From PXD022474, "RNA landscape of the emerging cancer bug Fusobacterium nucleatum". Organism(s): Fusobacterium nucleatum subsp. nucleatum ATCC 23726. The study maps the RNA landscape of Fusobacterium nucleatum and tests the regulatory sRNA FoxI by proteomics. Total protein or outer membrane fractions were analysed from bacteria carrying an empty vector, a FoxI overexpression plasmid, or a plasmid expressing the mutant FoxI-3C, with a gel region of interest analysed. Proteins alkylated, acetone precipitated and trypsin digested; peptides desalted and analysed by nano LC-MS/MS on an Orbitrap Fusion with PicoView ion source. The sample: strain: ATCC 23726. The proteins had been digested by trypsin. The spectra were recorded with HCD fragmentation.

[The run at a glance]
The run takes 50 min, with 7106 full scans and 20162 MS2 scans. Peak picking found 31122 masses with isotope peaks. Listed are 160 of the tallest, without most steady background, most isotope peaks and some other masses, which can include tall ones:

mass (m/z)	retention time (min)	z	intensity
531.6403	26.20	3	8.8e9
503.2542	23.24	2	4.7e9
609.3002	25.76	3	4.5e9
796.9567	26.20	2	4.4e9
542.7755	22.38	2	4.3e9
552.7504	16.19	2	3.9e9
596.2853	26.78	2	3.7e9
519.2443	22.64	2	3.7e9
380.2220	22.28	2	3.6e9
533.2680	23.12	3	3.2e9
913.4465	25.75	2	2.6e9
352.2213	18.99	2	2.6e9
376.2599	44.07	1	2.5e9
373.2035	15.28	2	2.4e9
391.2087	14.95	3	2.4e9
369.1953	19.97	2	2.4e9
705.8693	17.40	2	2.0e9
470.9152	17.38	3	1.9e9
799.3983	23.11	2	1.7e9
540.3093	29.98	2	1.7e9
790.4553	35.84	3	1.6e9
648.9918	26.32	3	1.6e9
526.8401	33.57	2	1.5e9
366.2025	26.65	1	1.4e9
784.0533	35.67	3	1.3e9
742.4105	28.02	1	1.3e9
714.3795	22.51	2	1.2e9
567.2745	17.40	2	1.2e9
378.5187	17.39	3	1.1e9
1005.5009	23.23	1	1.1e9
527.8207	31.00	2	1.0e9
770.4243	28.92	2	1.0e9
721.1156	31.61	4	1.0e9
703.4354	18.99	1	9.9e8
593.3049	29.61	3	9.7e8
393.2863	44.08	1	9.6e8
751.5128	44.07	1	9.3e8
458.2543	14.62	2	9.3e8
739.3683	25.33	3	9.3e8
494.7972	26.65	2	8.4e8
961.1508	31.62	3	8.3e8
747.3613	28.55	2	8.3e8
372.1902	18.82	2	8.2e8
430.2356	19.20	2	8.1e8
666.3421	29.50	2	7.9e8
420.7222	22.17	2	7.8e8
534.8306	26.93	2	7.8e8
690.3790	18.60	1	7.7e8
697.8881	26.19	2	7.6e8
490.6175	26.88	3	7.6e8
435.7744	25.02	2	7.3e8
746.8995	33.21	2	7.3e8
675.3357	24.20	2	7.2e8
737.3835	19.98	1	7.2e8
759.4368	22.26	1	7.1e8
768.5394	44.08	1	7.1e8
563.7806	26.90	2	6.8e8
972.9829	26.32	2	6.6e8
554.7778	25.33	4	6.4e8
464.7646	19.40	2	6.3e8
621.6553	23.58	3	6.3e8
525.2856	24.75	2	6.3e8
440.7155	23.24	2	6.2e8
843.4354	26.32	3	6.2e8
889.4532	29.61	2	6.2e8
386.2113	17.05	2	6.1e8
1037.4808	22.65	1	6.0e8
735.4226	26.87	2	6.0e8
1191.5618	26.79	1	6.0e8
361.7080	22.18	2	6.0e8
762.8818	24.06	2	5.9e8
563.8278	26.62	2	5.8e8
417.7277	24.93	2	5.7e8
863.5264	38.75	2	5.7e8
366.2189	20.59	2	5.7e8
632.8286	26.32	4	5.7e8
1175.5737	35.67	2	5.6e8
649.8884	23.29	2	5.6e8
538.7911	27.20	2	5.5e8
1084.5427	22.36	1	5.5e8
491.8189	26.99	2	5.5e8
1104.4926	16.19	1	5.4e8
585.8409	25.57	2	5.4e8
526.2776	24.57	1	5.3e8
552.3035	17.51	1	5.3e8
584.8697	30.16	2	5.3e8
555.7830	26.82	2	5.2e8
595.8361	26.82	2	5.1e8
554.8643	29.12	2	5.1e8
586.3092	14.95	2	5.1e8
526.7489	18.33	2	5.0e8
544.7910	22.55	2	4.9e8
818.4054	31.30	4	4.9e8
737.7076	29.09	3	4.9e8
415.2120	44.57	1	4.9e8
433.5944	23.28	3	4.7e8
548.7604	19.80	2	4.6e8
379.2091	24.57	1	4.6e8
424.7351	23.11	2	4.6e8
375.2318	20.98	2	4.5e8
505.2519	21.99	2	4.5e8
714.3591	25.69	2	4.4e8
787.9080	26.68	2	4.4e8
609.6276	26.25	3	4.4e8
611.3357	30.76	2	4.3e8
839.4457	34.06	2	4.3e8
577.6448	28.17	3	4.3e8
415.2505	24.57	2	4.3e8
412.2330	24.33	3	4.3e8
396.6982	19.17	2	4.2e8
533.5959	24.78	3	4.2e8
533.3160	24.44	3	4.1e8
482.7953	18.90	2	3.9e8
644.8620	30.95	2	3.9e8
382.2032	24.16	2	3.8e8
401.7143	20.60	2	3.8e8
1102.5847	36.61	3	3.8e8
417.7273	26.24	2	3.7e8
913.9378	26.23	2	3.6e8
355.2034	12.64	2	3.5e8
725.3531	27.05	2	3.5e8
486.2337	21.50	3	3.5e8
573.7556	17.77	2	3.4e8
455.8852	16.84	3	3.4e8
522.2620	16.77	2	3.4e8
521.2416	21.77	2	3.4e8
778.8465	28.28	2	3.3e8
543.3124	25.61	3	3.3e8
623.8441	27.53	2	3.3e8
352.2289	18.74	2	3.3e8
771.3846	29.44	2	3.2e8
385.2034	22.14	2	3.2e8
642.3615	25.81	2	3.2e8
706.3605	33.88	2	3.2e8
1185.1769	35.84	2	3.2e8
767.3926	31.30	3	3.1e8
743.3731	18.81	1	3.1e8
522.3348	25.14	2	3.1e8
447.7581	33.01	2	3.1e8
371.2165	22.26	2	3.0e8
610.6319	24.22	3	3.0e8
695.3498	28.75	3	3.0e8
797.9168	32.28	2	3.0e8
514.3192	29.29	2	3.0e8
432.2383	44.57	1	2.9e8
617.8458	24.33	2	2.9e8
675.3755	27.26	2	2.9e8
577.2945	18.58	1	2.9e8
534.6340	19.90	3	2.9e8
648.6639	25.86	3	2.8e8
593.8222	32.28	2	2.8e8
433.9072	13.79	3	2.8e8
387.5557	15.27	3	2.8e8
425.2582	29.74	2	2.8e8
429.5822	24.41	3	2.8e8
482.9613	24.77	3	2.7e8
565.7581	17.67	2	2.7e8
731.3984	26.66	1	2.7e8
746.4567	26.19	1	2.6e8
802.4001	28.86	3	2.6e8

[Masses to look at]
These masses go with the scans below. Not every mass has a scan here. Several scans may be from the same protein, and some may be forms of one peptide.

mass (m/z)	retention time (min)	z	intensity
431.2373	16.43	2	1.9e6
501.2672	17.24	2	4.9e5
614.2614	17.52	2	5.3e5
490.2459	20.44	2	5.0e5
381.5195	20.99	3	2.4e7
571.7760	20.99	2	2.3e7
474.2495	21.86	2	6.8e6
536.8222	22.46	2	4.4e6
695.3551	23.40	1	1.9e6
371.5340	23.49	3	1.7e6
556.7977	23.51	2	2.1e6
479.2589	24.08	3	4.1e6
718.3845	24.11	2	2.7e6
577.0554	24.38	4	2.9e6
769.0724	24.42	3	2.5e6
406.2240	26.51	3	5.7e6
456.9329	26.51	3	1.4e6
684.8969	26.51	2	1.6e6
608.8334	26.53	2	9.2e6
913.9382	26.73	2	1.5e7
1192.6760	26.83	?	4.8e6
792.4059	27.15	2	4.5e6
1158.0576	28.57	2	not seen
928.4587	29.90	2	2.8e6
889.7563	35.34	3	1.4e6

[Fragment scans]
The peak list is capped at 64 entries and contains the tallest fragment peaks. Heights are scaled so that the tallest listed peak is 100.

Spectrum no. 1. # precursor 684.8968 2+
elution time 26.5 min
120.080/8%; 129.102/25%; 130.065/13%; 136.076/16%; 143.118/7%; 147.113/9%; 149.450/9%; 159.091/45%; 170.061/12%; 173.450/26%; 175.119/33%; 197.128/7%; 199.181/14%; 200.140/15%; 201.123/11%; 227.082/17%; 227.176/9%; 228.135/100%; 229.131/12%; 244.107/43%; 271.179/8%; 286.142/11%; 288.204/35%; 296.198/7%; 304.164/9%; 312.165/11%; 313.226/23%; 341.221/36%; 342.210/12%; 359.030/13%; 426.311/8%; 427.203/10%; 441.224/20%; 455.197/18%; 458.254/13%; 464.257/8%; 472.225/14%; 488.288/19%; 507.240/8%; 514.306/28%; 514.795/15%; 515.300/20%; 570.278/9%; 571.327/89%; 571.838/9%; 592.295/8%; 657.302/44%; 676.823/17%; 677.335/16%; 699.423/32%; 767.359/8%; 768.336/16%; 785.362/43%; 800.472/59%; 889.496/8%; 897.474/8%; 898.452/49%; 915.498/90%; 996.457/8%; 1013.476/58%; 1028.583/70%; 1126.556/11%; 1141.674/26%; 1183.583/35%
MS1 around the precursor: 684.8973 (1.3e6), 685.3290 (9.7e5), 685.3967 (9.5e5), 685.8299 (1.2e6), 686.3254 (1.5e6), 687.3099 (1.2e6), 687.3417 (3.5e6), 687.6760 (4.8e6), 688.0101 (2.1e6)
Peaks accounted for:
y1 175.119
y2 288.204
y4 514.306
y5 571.327
y6 699.423
y7 800.472
y8 915.498
y8++ 458.254
y9 1028.583
y9++ 514.795
y10 1141.674
b3 228.135
b4 341.221
y2-NH3 271.179
y8-H2O 897.474
y8-NH3 898.452
a3 200.140
a4 313.226
internal IL-CO 199.181
internal IL 227.176
Interpretation: GGILLDTKGPEIR
Confidence in the match: 0.50
Could also be: GGLLLDTKGPEIR (prob. 0.50)
These differ only by I and L, which have the same mass.

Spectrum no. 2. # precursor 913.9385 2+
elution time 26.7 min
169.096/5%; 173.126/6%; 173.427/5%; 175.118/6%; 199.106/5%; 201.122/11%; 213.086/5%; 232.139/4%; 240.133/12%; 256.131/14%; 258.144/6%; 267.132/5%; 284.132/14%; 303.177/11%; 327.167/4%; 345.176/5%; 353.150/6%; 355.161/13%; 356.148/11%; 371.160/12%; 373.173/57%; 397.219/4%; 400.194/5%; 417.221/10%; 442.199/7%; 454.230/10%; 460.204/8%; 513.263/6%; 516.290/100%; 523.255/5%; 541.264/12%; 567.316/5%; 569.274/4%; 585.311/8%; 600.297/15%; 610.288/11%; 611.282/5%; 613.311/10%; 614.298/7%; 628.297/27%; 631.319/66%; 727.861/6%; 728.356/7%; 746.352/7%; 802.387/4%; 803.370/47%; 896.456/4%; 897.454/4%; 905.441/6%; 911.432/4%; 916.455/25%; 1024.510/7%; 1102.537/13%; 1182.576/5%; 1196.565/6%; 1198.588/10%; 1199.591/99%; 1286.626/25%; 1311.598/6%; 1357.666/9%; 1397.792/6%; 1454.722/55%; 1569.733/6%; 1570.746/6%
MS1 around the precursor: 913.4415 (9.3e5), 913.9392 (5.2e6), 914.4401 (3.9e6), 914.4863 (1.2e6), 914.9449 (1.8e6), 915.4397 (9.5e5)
Peaks accounted for: no ion series assigned
Interpretation: unidentified
Several fragments fit a peptide of similar m/z: KEDPASPWLGDNVNAGR (2+), giving y1 175.118, y2 232.139, b2 258.144, y3 303.177, b3 373.173, y4 417.221, y5 516.290, b5 541.264, b6 628.297, b8 911.432, b9 1024.510, b11 1196.565

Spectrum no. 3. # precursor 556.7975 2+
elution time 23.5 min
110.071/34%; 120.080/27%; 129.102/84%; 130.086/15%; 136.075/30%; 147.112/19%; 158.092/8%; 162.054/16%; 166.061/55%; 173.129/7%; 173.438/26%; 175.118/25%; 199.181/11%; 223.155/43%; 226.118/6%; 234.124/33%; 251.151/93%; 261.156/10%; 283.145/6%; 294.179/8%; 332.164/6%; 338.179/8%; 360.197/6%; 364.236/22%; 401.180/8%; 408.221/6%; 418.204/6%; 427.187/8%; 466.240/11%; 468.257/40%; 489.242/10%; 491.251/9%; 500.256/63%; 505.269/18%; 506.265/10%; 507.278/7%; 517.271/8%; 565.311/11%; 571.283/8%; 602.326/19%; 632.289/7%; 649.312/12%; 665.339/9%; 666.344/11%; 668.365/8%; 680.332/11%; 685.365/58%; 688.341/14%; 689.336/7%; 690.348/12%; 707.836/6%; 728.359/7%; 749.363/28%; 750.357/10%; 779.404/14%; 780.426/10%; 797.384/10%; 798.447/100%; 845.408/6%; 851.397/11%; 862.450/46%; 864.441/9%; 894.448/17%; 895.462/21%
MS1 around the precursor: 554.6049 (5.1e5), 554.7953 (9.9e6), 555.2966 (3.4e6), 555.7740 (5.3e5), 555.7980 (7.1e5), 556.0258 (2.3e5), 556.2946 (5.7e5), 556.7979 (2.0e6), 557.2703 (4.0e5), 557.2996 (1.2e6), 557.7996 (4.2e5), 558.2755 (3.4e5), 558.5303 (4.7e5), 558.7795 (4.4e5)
Peaks accounted for:
y1 175.118
y3 360.197
y4 489.242
y5 602.326
y6 749.363
y7 862.450
y8++ 500.256
b2 251.151
b3 364.236
y1-NH3 158.092
y6-CH4SO 685.365
y7-CH4SO 798.447
y8-CH4SO++ 468.257
y8-H2O++ 491.251
a2 223.155
imm(H) 110.071
Interpretation: IHLM(ox)LENAR
Confidence in the match: 0.99

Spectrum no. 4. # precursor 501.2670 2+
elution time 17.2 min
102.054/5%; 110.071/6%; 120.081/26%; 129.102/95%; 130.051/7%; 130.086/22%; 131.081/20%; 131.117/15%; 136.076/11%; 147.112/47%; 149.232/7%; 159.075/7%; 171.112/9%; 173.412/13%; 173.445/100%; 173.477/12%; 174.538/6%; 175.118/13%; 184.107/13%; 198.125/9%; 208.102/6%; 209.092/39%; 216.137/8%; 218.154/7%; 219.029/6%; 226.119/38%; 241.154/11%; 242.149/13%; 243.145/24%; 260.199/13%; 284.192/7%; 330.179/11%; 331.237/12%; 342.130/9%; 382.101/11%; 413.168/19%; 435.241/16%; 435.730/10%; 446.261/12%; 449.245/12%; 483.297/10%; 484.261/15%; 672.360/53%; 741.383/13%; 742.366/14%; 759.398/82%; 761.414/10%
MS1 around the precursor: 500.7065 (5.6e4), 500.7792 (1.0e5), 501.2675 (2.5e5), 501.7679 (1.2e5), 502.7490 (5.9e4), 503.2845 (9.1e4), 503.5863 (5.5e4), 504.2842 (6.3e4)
Peaks accounted for:
y1 147.112
y2 260.199
y3 331.237
y4 446.261
y6 672.360
y7 759.398
b2 243.145
b3 330.179
y1-H2O 129.102
y1-NH3 130.086
y7-H2O 741.383
y7-NH3 742.366
y8-H2O++ 435.241
y8-NH3++ 435.730
b2-NH3 226.119
internal PED 342.130
internal PEDA 413.168
imm(E) 102.054
Interpretation: NKSPEDAIK
Confidence in the match: 0.99

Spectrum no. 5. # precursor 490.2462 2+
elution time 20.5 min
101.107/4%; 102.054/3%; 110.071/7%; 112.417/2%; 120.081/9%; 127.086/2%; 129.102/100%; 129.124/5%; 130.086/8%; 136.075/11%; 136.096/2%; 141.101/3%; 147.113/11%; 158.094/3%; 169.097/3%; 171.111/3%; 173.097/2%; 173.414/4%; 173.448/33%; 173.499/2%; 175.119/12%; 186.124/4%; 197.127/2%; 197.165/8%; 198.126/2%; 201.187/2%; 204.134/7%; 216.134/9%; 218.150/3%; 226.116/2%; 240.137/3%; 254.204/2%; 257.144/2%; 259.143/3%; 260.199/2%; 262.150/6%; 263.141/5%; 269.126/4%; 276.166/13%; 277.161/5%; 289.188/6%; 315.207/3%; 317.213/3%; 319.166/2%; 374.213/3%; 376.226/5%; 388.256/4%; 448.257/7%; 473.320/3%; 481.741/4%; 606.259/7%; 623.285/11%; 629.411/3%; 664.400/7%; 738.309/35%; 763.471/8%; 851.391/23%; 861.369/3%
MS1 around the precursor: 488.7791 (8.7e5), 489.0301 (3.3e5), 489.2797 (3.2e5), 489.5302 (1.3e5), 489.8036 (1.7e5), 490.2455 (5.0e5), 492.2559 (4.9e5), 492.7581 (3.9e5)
Peaks accounted for:
y1 175.119
y2 276.166
y4 623.285
y5 738.309
y6 851.391
y1-NH3 158.094
y2-NH3 259.143
y4-NH3 606.259
a1 101.107
precursor-NH3++ 481.741
imm(E) 102.054
Interpretation: KIDW(diox)ETR
Confidence in the match: 0.90

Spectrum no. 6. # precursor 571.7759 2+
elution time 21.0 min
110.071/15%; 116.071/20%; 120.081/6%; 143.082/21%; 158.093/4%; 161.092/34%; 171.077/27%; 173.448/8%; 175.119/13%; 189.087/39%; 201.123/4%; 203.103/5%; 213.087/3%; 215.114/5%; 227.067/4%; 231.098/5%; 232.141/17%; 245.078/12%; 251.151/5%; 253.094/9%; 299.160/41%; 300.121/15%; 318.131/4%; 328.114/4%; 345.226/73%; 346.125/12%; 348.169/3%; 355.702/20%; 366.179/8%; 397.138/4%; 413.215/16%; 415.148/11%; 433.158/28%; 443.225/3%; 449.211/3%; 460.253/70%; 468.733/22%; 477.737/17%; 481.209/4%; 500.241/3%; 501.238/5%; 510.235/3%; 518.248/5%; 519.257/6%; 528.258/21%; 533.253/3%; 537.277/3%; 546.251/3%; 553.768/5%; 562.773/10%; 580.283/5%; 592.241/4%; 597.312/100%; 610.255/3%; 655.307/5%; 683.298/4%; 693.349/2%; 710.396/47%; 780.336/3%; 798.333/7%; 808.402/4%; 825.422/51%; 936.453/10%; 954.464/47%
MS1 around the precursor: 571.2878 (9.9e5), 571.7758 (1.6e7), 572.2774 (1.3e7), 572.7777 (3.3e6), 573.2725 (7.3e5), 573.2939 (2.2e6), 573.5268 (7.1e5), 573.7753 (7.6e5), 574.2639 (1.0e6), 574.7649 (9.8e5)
Peaks accounted for:
y1 175.119
y2 232.141
y3 345.226
y4 460.253
y5 597.312
y5++ 299.160
y6 710.396
y6++ 355.702
y7 825.422
y7++ 413.215
y8 954.464
y8++ 477.737
y9++ 528.258
b2 189.087
b3 318.131
b4 433.158
b6 683.298
b7 798.333
y1-NH3 158.093
y2-NH3 215.114
y4-NH3 443.225
y5-NH3 580.283
y7-NH3 808.402
y8-H2O 936.453
y8-H2O++ 468.733
y9-H2O++ 519.257
b2-H2O 171.077
b3-H2O 300.121
b4-H2O 415.148
a2 161.092
a6 655.307
precursor-H2O++ 562.773
internal TE-CO 203.103
internal TE-H2O 213.087
internal ED-H2O 227.067
internal TE 231.098
internal ED 245.078
internal LH 251.151
internal HD 253.094
internal TED-H2O 328.114
internal TED 346.125
internal DLH 366.179
internal DLHD 481.209
imm(H) 110.071
Interpretation: STEDLHDLGR
Confidence in the match: 0.99

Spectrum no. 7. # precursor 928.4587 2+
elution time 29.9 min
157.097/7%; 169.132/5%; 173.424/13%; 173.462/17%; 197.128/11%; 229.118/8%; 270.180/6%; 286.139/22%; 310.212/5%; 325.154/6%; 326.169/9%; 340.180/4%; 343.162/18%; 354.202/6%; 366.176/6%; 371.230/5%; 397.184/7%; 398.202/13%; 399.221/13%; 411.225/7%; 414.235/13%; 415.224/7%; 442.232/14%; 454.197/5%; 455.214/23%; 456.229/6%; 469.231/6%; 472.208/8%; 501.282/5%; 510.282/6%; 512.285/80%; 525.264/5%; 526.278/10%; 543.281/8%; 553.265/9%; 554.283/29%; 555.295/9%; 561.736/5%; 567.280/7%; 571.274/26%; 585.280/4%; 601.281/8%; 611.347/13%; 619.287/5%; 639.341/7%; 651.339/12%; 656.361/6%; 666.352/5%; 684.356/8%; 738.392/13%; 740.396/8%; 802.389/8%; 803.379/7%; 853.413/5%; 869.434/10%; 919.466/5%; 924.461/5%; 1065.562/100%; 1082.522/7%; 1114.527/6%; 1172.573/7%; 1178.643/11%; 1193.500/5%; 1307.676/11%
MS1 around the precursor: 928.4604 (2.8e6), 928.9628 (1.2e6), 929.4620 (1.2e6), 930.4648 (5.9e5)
Peaks accounted for:
y5 619.287
y10 1172.573
b3 286.139
b4 343.162
b5 442.232
b6 571.274
b7 684.356
b4-H2O 325.154
b6-H2O 553.265
b7-H2O 666.352
a5 414.235
a6 543.281
a7 656.361
precursor-H2O++ 919.466
Interpretation: GDLGVEIPVEEVP(ox)C(cam)AQK
Confidence in the match: 0.25
Could also be: none of these (prob. 0.75)

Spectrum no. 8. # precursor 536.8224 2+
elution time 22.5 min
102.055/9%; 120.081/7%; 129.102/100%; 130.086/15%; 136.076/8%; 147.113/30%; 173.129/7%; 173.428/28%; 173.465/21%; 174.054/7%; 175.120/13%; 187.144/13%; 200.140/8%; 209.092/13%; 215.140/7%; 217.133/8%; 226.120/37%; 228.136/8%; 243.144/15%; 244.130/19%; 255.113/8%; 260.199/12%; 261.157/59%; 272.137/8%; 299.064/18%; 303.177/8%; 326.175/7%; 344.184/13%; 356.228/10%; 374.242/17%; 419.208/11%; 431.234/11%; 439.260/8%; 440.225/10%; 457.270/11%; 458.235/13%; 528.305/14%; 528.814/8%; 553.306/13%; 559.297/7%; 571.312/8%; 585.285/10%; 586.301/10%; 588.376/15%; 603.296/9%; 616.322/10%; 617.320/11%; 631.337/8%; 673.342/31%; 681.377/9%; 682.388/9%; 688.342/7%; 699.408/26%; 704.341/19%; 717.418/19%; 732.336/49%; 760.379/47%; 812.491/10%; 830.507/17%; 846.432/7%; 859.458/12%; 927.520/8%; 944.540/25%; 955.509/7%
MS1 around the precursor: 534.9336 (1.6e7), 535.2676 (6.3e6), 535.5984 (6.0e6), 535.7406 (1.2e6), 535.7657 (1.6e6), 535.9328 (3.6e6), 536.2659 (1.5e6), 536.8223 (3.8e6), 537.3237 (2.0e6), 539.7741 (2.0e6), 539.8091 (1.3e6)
Peaks accounted for:
y1 147.113
y2 261.157
y3 374.242
y5 588.376
y6 717.418
y7 830.507
y8 944.540
b2 243.144
b3 356.228
b6 699.408
b7 812.491
y1-H2O 129.102
y1-NH3 130.086
y2-NH3 244.130
y8-NH3 927.520
b2-NH3 226.120
b6-NH3 682.388
precursor-NH3++ 528.305
internal IET-H2O 326.175
internal IET 344.184
internal IETL 457.270
imm(E) 102.055
Interpretation: KNIETLINK
Confidence in the match: 0.99

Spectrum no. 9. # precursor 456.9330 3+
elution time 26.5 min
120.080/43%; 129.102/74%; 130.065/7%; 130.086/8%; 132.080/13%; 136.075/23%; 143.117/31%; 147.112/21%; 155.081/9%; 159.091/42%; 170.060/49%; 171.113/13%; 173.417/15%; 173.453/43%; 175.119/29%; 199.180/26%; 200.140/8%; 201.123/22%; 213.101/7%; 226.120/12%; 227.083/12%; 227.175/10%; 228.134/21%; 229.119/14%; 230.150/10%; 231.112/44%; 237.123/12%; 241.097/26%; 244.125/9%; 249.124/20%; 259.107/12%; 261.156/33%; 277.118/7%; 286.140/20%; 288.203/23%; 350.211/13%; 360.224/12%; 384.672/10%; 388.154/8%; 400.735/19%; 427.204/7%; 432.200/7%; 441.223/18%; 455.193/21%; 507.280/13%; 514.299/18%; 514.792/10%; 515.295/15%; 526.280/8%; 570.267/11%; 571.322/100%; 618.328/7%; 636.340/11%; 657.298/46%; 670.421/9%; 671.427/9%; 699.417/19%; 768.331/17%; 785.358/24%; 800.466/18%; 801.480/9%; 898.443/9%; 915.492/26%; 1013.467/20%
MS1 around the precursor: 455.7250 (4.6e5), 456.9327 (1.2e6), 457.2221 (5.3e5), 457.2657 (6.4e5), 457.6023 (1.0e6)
Peaks accounted for:
y1 175.119
y2 288.203
y4 514.299
y5 571.322
y6 699.417
y6++ 350.211
y7 800.466
y7++ 400.735
y8 915.492
y9++ 514.792
b3 228.134
a3 200.140
Interpretation: GGILLDTKGPEIR
Confidence in the match: 0.50
Could also be: GGLLLDTKGPEIR (prob. 0.50)
These differ only by I and L, which have the same mass.
Another precursor seems to contribute: WGIDLQSEHER (3+), giving y3 441.223, y4 570.267, y5 657.298, y6 785.358, y7 898.443, y8 1013.467

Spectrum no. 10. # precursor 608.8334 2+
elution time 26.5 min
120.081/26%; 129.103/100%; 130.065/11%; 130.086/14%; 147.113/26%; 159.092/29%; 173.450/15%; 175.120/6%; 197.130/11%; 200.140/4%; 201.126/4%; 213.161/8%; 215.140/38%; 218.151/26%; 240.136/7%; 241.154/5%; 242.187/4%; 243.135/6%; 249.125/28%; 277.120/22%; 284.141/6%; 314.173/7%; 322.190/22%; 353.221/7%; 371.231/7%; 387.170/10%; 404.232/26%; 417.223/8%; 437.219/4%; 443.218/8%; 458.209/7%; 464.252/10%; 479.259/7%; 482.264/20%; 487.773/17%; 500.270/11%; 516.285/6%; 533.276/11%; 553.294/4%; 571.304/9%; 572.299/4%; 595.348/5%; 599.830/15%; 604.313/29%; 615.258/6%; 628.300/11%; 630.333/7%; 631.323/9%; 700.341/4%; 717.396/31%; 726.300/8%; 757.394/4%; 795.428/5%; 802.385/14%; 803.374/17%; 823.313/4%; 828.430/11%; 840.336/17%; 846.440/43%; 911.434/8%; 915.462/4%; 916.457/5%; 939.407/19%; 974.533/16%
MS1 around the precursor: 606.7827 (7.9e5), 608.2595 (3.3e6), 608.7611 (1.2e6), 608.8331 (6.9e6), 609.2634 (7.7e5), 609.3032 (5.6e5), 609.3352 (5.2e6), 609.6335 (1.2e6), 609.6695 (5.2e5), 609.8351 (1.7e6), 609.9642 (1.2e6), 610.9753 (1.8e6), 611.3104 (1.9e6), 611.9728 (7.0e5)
Peaks accounted for:
y1 147.113
y2 218.151
y3 404.232
y4 533.276
y5 604.313
y6 717.396
y7 846.440
y8 974.533
y8++ 487.773
b2 243.135
b3 371.231
b4 500.270
y1-H2O 129.103
y1-NH3 130.086
y2-H2O 200.140
y2-NH3 201.126
y7-H2O 828.430
y8-NH3++ 479.259
b3-H2O 353.221
b4-H2O 482.264
b5-H2O 595.348
b7-H2O 795.428
a2 215.140
precursor-H2O++ 599.830
internal LK 242.187
internal EIA 314.173
internal AEW 387.170
internal EIAE 443.218
internal AEWA 458.209
imm(W) 159.092
Interpretation: ELKEIAEWAK
Confidence in the match: 0.99
Another precursor seems to contribute: KEDPASPWLGDNVNAGR (3+), giving y1 175.120, y4 417.223, b6 628.300, y6 630.333, y8 802.385, b8 911.434

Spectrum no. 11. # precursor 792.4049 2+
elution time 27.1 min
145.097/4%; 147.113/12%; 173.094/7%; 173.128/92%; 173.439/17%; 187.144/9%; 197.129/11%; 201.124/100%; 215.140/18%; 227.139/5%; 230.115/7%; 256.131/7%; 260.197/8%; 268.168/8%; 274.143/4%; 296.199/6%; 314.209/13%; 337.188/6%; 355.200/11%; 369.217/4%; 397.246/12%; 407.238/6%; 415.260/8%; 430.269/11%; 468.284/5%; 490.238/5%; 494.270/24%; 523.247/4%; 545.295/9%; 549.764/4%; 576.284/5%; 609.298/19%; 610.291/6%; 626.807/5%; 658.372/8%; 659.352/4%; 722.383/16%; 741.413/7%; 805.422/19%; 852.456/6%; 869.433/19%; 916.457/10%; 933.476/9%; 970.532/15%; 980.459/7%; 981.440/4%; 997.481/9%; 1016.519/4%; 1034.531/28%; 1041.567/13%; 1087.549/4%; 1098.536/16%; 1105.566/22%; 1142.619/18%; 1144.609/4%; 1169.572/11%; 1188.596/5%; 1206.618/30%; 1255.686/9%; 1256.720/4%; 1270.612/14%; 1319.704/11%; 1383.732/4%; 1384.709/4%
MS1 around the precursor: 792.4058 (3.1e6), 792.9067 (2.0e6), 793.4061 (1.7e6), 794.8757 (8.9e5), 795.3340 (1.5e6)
Peaks accounted for:
y1 147.113
y2 260.197
y3 407.238
y4 494.270
y5 609.298
y6 722.383
y7 869.433
y8 997.481
y9 1098.536
y9++ 549.764
y10 1169.572
y11 1270.612
b2 201.124
b3 314.209
b4 415.260
y4-CH4SO 430.269
y5-CH4SO 545.295
y7-CH4SO 805.422
y8-CH4SO 933.476
y8-NH3 980.459
y8-H2O++ 490.238
y9-CH4SO 1034.531
y10-CH4SO 1105.566
y10-H2O++ 576.284
y11-CH4SO 1206.618
y11-H2O++ 626.807
y12-CH4SO 1319.704
b3-H2O 296.199
b4-H2O 397.246
b5-H2O 468.284
a2 173.128
internal TA-CO 145.097
internal TA 173.094
internal IT-CO 187.144
internal IT-H2O 197.129
internal IT 215.140
internal TQ 230.115
internal TAT-H2O 256.131
internal TAT 274.143
Interpretation: TVITATQM(ox)LDSM(ox)IK
Confidence in the match: 0.99

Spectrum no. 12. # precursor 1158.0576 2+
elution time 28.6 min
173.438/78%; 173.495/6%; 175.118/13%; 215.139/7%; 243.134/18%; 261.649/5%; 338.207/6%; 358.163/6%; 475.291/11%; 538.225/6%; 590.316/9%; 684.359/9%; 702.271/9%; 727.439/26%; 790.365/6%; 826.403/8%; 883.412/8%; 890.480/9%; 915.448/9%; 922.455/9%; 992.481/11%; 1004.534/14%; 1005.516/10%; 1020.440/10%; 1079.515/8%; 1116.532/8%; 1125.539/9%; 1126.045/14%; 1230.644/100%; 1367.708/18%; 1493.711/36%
Peaks accounted for: no ion series assigned
Interpretation: unidentified

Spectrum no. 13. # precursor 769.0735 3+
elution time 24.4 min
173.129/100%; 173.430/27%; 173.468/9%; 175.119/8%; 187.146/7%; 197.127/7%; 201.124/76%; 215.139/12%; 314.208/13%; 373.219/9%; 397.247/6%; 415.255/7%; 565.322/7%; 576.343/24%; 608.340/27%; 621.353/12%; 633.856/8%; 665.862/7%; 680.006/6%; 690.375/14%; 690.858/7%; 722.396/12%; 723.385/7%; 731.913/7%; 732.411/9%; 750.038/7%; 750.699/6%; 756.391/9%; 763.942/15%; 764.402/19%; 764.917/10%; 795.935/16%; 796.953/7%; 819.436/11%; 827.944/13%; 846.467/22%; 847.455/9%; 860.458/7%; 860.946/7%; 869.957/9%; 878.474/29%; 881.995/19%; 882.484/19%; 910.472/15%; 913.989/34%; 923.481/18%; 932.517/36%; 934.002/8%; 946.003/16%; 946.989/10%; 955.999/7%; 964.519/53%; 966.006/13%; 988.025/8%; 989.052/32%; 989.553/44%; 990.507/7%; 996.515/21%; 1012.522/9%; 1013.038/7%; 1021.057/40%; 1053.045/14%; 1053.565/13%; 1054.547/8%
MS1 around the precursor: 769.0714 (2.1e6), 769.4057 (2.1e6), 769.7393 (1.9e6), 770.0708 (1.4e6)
Relative to scan 11, this peptide measures about 721.40 Da heavier. Shared peaks include that scan's b2, b3 and b4. Moved by the same mass, divided by the ion's charge: that scan's y9++ to 910.472 (y15++ here).
Peaks accounted for:
y1 175.119
y3 373.219
y10++ 608.340
y11++ 665.862
y12++ 722.396
y15++ 910.472
y17++ 996.515
y18++ 1053.045
b2 201.124
b3 314.208
b4 415.255
y6-NH3 723.385
b4-H2O 397.247
a2 173.129
Interpretation: TVITATQM(ox)LDSM(ox)IKNPRPTR
Confidence in the match: 0.90

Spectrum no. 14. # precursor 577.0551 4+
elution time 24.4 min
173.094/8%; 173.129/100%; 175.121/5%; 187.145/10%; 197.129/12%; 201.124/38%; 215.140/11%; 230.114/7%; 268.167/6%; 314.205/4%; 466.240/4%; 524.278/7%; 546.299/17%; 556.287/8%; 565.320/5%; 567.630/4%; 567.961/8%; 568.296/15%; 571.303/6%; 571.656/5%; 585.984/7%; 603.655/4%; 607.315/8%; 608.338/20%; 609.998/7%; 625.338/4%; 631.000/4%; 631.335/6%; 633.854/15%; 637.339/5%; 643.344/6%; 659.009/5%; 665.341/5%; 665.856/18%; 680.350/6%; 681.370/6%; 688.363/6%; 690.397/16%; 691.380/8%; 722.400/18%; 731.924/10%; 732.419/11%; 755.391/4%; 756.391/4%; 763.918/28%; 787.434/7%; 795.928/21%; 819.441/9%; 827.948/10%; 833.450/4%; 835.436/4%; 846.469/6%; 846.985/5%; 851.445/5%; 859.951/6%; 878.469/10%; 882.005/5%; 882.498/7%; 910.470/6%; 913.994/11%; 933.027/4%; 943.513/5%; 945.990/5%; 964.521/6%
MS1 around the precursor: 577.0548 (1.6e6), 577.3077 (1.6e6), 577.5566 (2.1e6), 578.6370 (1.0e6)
The same neutral mass as scan 13, at another charge and at about the same time. The peaks in common include that scan's b2, b3, y1, y10++, y11++, y12++ and y15++.
Peaks accounted for:
y1 175.121
y10++ 608.338
y11++ 665.856
y12++ 722.400
y13++ 795.928
y14++ 859.951
y15++ 910.470
y15+++ 607.315
y16++ 945.990
y16+++ 631.000
b2 201.124
b3 314.205
y11-CH4SO++ 633.854
y12-CH4SO++ 690.397
y13-CH4SO++ 763.918
y14-CH4SO++ 827.948
y14-NH3++ 851.445
y15-CH4SO++ 878.469
y16-CH4SO++ 913.994
a2 173.129
y16+++ iso1 631.335
Interpretation: TVITATQM(ox)LDSM(ox)IKNPRPTR
Confidence in the match: 0.90

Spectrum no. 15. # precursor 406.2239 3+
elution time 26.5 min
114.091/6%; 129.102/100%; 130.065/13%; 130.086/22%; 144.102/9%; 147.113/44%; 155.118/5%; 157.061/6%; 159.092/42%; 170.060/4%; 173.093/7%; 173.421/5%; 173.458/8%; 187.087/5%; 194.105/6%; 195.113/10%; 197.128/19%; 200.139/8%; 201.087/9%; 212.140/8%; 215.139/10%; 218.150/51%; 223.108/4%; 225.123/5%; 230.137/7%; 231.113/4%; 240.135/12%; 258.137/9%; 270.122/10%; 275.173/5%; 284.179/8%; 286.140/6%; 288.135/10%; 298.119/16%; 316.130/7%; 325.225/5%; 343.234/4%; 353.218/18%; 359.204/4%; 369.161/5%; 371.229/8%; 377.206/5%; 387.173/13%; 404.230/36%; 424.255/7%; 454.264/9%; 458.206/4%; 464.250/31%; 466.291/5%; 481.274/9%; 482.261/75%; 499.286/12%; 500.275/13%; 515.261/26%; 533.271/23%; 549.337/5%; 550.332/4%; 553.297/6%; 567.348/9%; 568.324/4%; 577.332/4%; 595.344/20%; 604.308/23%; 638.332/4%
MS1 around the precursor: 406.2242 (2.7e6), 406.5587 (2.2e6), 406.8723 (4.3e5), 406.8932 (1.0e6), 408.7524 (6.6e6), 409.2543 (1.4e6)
Same neutral mass as scan 10, at another charge and at about the same time. Shared peaks include scan 10's b3, b4, y1, y2, y3, y4 and y5.
Peaks accounted for:
y1 147.113
y2 218.150
y3 404.230
y4 533.271
y5 604.308
y6++ 359.204
b3 371.229
b4 500.275
y1-H2O 129.102
y1-NH3 130.086
y2-H2O 200.139
y3-NH3++ 194.105
y4-H2O 515.261
y4-H2O++ 258.137
b2-H2O 225.123
b3-H2O 353.218
b4-H2O 482.261
b5-H2O 595.344
a2 215.139
a3 343.234
internal AE-CO 173.093
internal AE 201.087
internal EW-CO 288.135
internal EW-H2O 298.119
internal EW 316.130
internal AEWA 458.206
imm(W) 159.092
Interpretation: ELKEIAEWAK
Confidence in the match: 0.99

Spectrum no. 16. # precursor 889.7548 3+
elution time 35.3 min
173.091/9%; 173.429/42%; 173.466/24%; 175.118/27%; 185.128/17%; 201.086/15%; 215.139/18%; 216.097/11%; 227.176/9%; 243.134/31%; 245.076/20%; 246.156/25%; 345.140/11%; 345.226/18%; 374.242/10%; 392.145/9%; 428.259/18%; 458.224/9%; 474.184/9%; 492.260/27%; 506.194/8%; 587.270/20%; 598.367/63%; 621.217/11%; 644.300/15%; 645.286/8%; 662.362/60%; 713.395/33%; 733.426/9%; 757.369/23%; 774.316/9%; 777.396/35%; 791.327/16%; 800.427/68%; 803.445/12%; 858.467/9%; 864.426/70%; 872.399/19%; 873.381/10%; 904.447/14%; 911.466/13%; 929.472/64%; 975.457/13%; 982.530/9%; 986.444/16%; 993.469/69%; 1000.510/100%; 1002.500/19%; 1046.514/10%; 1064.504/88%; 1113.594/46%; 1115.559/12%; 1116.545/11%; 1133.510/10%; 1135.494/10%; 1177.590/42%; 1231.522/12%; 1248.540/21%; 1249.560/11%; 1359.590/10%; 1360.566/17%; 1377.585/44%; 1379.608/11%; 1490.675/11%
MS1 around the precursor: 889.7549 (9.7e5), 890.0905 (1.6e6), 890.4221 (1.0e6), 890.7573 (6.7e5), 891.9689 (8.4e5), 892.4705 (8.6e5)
Peaks accounted for:
y1 175.118
y2 246.156
y3 345.226
y4 492.260
y6 662.362
y7 777.396
y8 864.426
y9 993.469
y10 1064.504
y11 1177.590
b2 243.134
b4 458.224
b5 587.270
b7 757.369
b8 872.399
b9 986.444
b10 1133.510
b11 1248.540
b12 1377.585
b13 1490.675
y4-CH4SO 428.259
y6-CH4SO 598.367
y7-CH4SO 713.395
y8-CH4SO 800.427
y9-CH4SO 929.472
y9-H2O 975.457
y10-CH4SO 1000.510
y11-CH4SO 1113.594
b11-NH3 1231.522
b12-H2O 1359.590
b12-NH3 1360.566
a2 215.139
internal AE-CO 173.091
internal LA 185.128
internal AE 201.086
internal SQ 216.097
internal IL 227.176
internal DE 245.076
internal ESQ 345.140
internal FDE 392.145
internal ESQE 474.184
Interpretation: IESQEGLDNFDEILAESDGIM(ox)VAR
Confidence in the match: 0.99

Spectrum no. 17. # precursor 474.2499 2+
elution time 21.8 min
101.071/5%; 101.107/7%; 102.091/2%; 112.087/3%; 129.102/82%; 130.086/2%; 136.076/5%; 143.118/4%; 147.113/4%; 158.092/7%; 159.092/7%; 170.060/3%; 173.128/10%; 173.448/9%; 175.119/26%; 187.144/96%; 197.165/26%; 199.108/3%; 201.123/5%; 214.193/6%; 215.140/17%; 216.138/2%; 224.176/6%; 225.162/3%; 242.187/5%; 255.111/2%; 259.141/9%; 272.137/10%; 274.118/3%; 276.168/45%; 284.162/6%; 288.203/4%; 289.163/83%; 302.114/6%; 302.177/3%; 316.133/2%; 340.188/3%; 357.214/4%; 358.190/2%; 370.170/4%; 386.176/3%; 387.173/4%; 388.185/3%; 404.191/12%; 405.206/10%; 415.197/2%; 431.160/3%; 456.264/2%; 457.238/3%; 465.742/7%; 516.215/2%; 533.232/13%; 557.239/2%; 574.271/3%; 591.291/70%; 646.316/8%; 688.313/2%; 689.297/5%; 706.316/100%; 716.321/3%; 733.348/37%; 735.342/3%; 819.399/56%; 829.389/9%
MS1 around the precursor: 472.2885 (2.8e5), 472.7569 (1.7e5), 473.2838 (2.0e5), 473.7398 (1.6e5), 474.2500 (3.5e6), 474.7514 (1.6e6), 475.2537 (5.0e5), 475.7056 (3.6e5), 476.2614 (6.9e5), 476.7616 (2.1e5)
Compared with scan 5, this peptide measures about 31.99 Da lighter. Recurring here: scan 5's y1 and y2. Shifted by that mass: that scan's y4 to 591.291, y5 to 706.316, y6 to 819.399.
Peaks accounted for:
y1 175.119
y2 276.168
y3 405.206
y4 591.291
y5 706.316
y6 819.399
b2 242.187
b3 357.214
y1-NH3 158.092
y2-NH3 259.141
y3-NH3 388.185
y4-NH3 574.271
y5-H2O 688.313
y5-NH3 689.297
b2-H2O 224.176
b2-NH3 225.162
b3-NH3 340.188
a1 101.107
a2 214.193
precursor-NH3++ 465.742
internal DW-CO 274.118
internal DW 302.114
internal IDW 415.197
internal DWE 431.160
imm(R-NH3) 112.087
imm(W) 159.092
Interpretation: KIDWETR
Confidence in the match: 0.99

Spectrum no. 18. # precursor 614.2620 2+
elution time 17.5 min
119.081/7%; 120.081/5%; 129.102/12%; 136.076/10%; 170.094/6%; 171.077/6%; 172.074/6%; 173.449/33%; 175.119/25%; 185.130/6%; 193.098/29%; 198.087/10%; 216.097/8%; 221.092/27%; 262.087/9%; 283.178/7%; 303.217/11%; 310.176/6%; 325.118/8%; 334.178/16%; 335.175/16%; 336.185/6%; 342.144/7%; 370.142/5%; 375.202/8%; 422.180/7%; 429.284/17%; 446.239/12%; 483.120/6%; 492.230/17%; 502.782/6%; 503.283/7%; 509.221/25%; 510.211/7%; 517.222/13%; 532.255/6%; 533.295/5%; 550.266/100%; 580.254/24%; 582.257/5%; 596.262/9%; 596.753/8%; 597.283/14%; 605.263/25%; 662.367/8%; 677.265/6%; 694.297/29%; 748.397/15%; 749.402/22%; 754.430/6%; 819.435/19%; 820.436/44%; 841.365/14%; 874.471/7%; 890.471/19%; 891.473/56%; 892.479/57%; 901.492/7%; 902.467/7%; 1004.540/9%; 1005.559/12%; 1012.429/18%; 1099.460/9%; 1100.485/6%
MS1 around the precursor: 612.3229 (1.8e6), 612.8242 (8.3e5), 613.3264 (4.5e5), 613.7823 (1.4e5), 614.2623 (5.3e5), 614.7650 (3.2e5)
Peaks accounted for:
y1 175.119
y3 422.180
y4 509.221
y5 580.254
y6 694.297
y7 841.365
y9 1012.429
y10 1099.460
b2 216.097
y6-NH3 677.265
b2-H2O 198.087
b4-NH3 370.142
precursor-H2O++ 605.263
imm(F) 120.081
Interpretation: QSGNFNASSC(cam)R
Confidence in the match: 0.99

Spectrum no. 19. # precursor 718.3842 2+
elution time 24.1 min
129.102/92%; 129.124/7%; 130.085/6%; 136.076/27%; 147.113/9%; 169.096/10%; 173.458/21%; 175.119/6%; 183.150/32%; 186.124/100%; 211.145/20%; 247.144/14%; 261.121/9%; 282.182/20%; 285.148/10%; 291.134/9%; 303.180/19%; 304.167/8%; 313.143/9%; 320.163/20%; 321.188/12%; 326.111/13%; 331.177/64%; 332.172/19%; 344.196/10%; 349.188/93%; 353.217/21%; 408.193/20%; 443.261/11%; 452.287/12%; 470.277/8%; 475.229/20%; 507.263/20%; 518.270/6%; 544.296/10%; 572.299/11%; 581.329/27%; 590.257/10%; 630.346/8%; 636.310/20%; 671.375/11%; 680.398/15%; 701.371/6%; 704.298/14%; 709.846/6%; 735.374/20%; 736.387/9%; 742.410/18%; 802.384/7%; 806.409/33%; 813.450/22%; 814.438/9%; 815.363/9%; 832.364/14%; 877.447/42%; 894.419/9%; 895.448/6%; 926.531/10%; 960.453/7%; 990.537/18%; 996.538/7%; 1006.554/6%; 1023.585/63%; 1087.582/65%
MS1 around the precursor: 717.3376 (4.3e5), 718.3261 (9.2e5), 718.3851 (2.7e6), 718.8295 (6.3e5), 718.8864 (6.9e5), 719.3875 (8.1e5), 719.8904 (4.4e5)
Peaks accounted for:
y1 147.113
y3 408.193
y4 507.263
y5 636.310
y6 735.374
y7 806.409
y8 877.447
y9 990.537
y10 1087.582
y10++ 544.296
b2 186.124
b3 349.188
y1-H2O 129.102
y1-NH3 130.085
y3-CH4SO 344.196
y4-CH4SO 443.261
y6-CH4SO 671.375
y7-CH4SO 742.410
y8-CH4SO 813.450
y9-CH4SO 926.531
y10-CH4SO 1023.585
b2-NH3 169.096
b3-H2O 331.177
a3 321.188
internal PL-CO 183.150
internal PL 211.145
internal PLA 282.182
internal PLAA 353.217
internal PLAAV 452.287
internal PLAAVE 581.329
imm(Y) 136.076
Interpretation: GKYPLAAVEVM(ox)NK
Confidence in the match: 0.99

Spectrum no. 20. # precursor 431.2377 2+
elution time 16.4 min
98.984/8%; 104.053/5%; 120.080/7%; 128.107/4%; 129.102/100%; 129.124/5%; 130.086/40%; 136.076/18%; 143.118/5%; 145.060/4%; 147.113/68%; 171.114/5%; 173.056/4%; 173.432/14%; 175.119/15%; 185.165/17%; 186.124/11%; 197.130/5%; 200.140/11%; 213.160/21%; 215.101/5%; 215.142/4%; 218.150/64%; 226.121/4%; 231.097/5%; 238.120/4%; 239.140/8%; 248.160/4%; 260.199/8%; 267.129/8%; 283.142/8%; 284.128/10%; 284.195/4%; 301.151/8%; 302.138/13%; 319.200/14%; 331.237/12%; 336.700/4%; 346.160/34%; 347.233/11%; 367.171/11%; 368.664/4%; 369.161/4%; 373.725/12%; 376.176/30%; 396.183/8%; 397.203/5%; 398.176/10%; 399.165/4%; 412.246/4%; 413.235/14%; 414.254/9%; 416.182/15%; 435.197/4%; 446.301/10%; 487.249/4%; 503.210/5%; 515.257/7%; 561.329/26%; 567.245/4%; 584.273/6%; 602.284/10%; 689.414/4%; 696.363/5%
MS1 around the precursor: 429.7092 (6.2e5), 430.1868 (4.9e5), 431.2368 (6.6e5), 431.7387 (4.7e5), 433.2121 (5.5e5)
Peaks accounted for:
y1 147.113
y2 260.199
y3 347.233
y4 446.301
y5 561.329
y6 689.414
y7++ 373.725
b2 173.056
b3 301.151
b4 416.182
b5 515.257
b6 602.284
y1-H2O 129.102
y1-NH3 130.086
y4-NH3++ 215.142
y6-NH3++ 336.700
b3-H2O 283.142
b3-NH3 284.128
b4-H2O 398.176
b6-H2O 584.273
a2 145.060
internal DVS 302.138
Interpretation: DGKDVSIK
Confidence in the match: 0.99

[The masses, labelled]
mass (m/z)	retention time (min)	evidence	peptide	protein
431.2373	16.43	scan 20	DGKDVSIK	pyk
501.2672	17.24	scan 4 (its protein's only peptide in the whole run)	NKSPEDAIK	mglA (rests on one peptide)
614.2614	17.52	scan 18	QSGNFNASSC(cam)R	Transposase (D5R9Y8)
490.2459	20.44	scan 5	KIDW(diox)ETR	N-acetyl sugar amidotransferase (D5RFF6)
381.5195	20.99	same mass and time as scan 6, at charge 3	STEDLHDLGR	N-acetyl sugar amidotransferase (D5RFF6)
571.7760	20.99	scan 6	STEDLHDLGR	N-acetyl sugar amidotransferase (D5RFF6)
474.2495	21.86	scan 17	KIDWETR	N-acetyl sugar amidotransferase (D5RFF6)
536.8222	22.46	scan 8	KNIETLINK	N-acetyl sugar amidotransferase (D5RFF6)
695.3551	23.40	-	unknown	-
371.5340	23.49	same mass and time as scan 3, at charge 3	IHLM(ox)LENAR	2-hydroxyglutaryl-CoA dehydratase (D5RCF7)
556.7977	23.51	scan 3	IHLM(ox)LENAR	2-hydroxyglutaryl-CoA dehydratase (D5RCF7)
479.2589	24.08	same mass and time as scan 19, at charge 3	GKYPLAAVEVM(ox)NK	pyk
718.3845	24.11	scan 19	GKYPLAAVEVM(ox)NK	pyk
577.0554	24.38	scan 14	TVITATQM(ox)LDSM(ox)IKNPRPTR	pyk
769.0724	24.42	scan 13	TVITATQM(ox)LDSM(ox)IKNPRPTR	pyk
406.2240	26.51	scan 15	ELKEIAEWAK	N-acetyl sugar amidotransferase (D5RFF6)
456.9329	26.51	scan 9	GGILLDTKGPEIR (I or L uncertain)	pyk
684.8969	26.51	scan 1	GGILLDTKGPEIR (I or L uncertain)	pyk
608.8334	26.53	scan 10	ELKEIAEWAK	N-acetyl sugar amidotransferase (D5RFF6)
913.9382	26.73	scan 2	unknown	-
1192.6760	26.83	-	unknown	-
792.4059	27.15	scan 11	TVITATQM(ox)LDSM(ox)IK	pyk
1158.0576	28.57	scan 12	unknown	-
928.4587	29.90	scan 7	GDLGVEIPVEEVP(ox)C(cam)AQK (only a guess)	pyk, if the peptide is right
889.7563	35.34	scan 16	IESQEGLDNFDEILAESDGIM(ox)VAR	pyk

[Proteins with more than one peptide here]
- Scans 1, 9, 11, 13, 14, 16, 19 and 20: 6 peptides of Pyruvate kinase (pyk, D5RFQ4). These scans cover residues 64-76, 82-89, 224-247, 276-295 and 321-333 of its 475 residues. Scan 7 may belong here too.
- Scans 5, 6, 8, 10, 15 and 17: 4 peptides of N-acetyl sugar amidotransferase (HMPREF0397_1941, D5RFF6). These scans cover residues 35-41, 44-53, 103-111 and 259-268 of its 374 residues.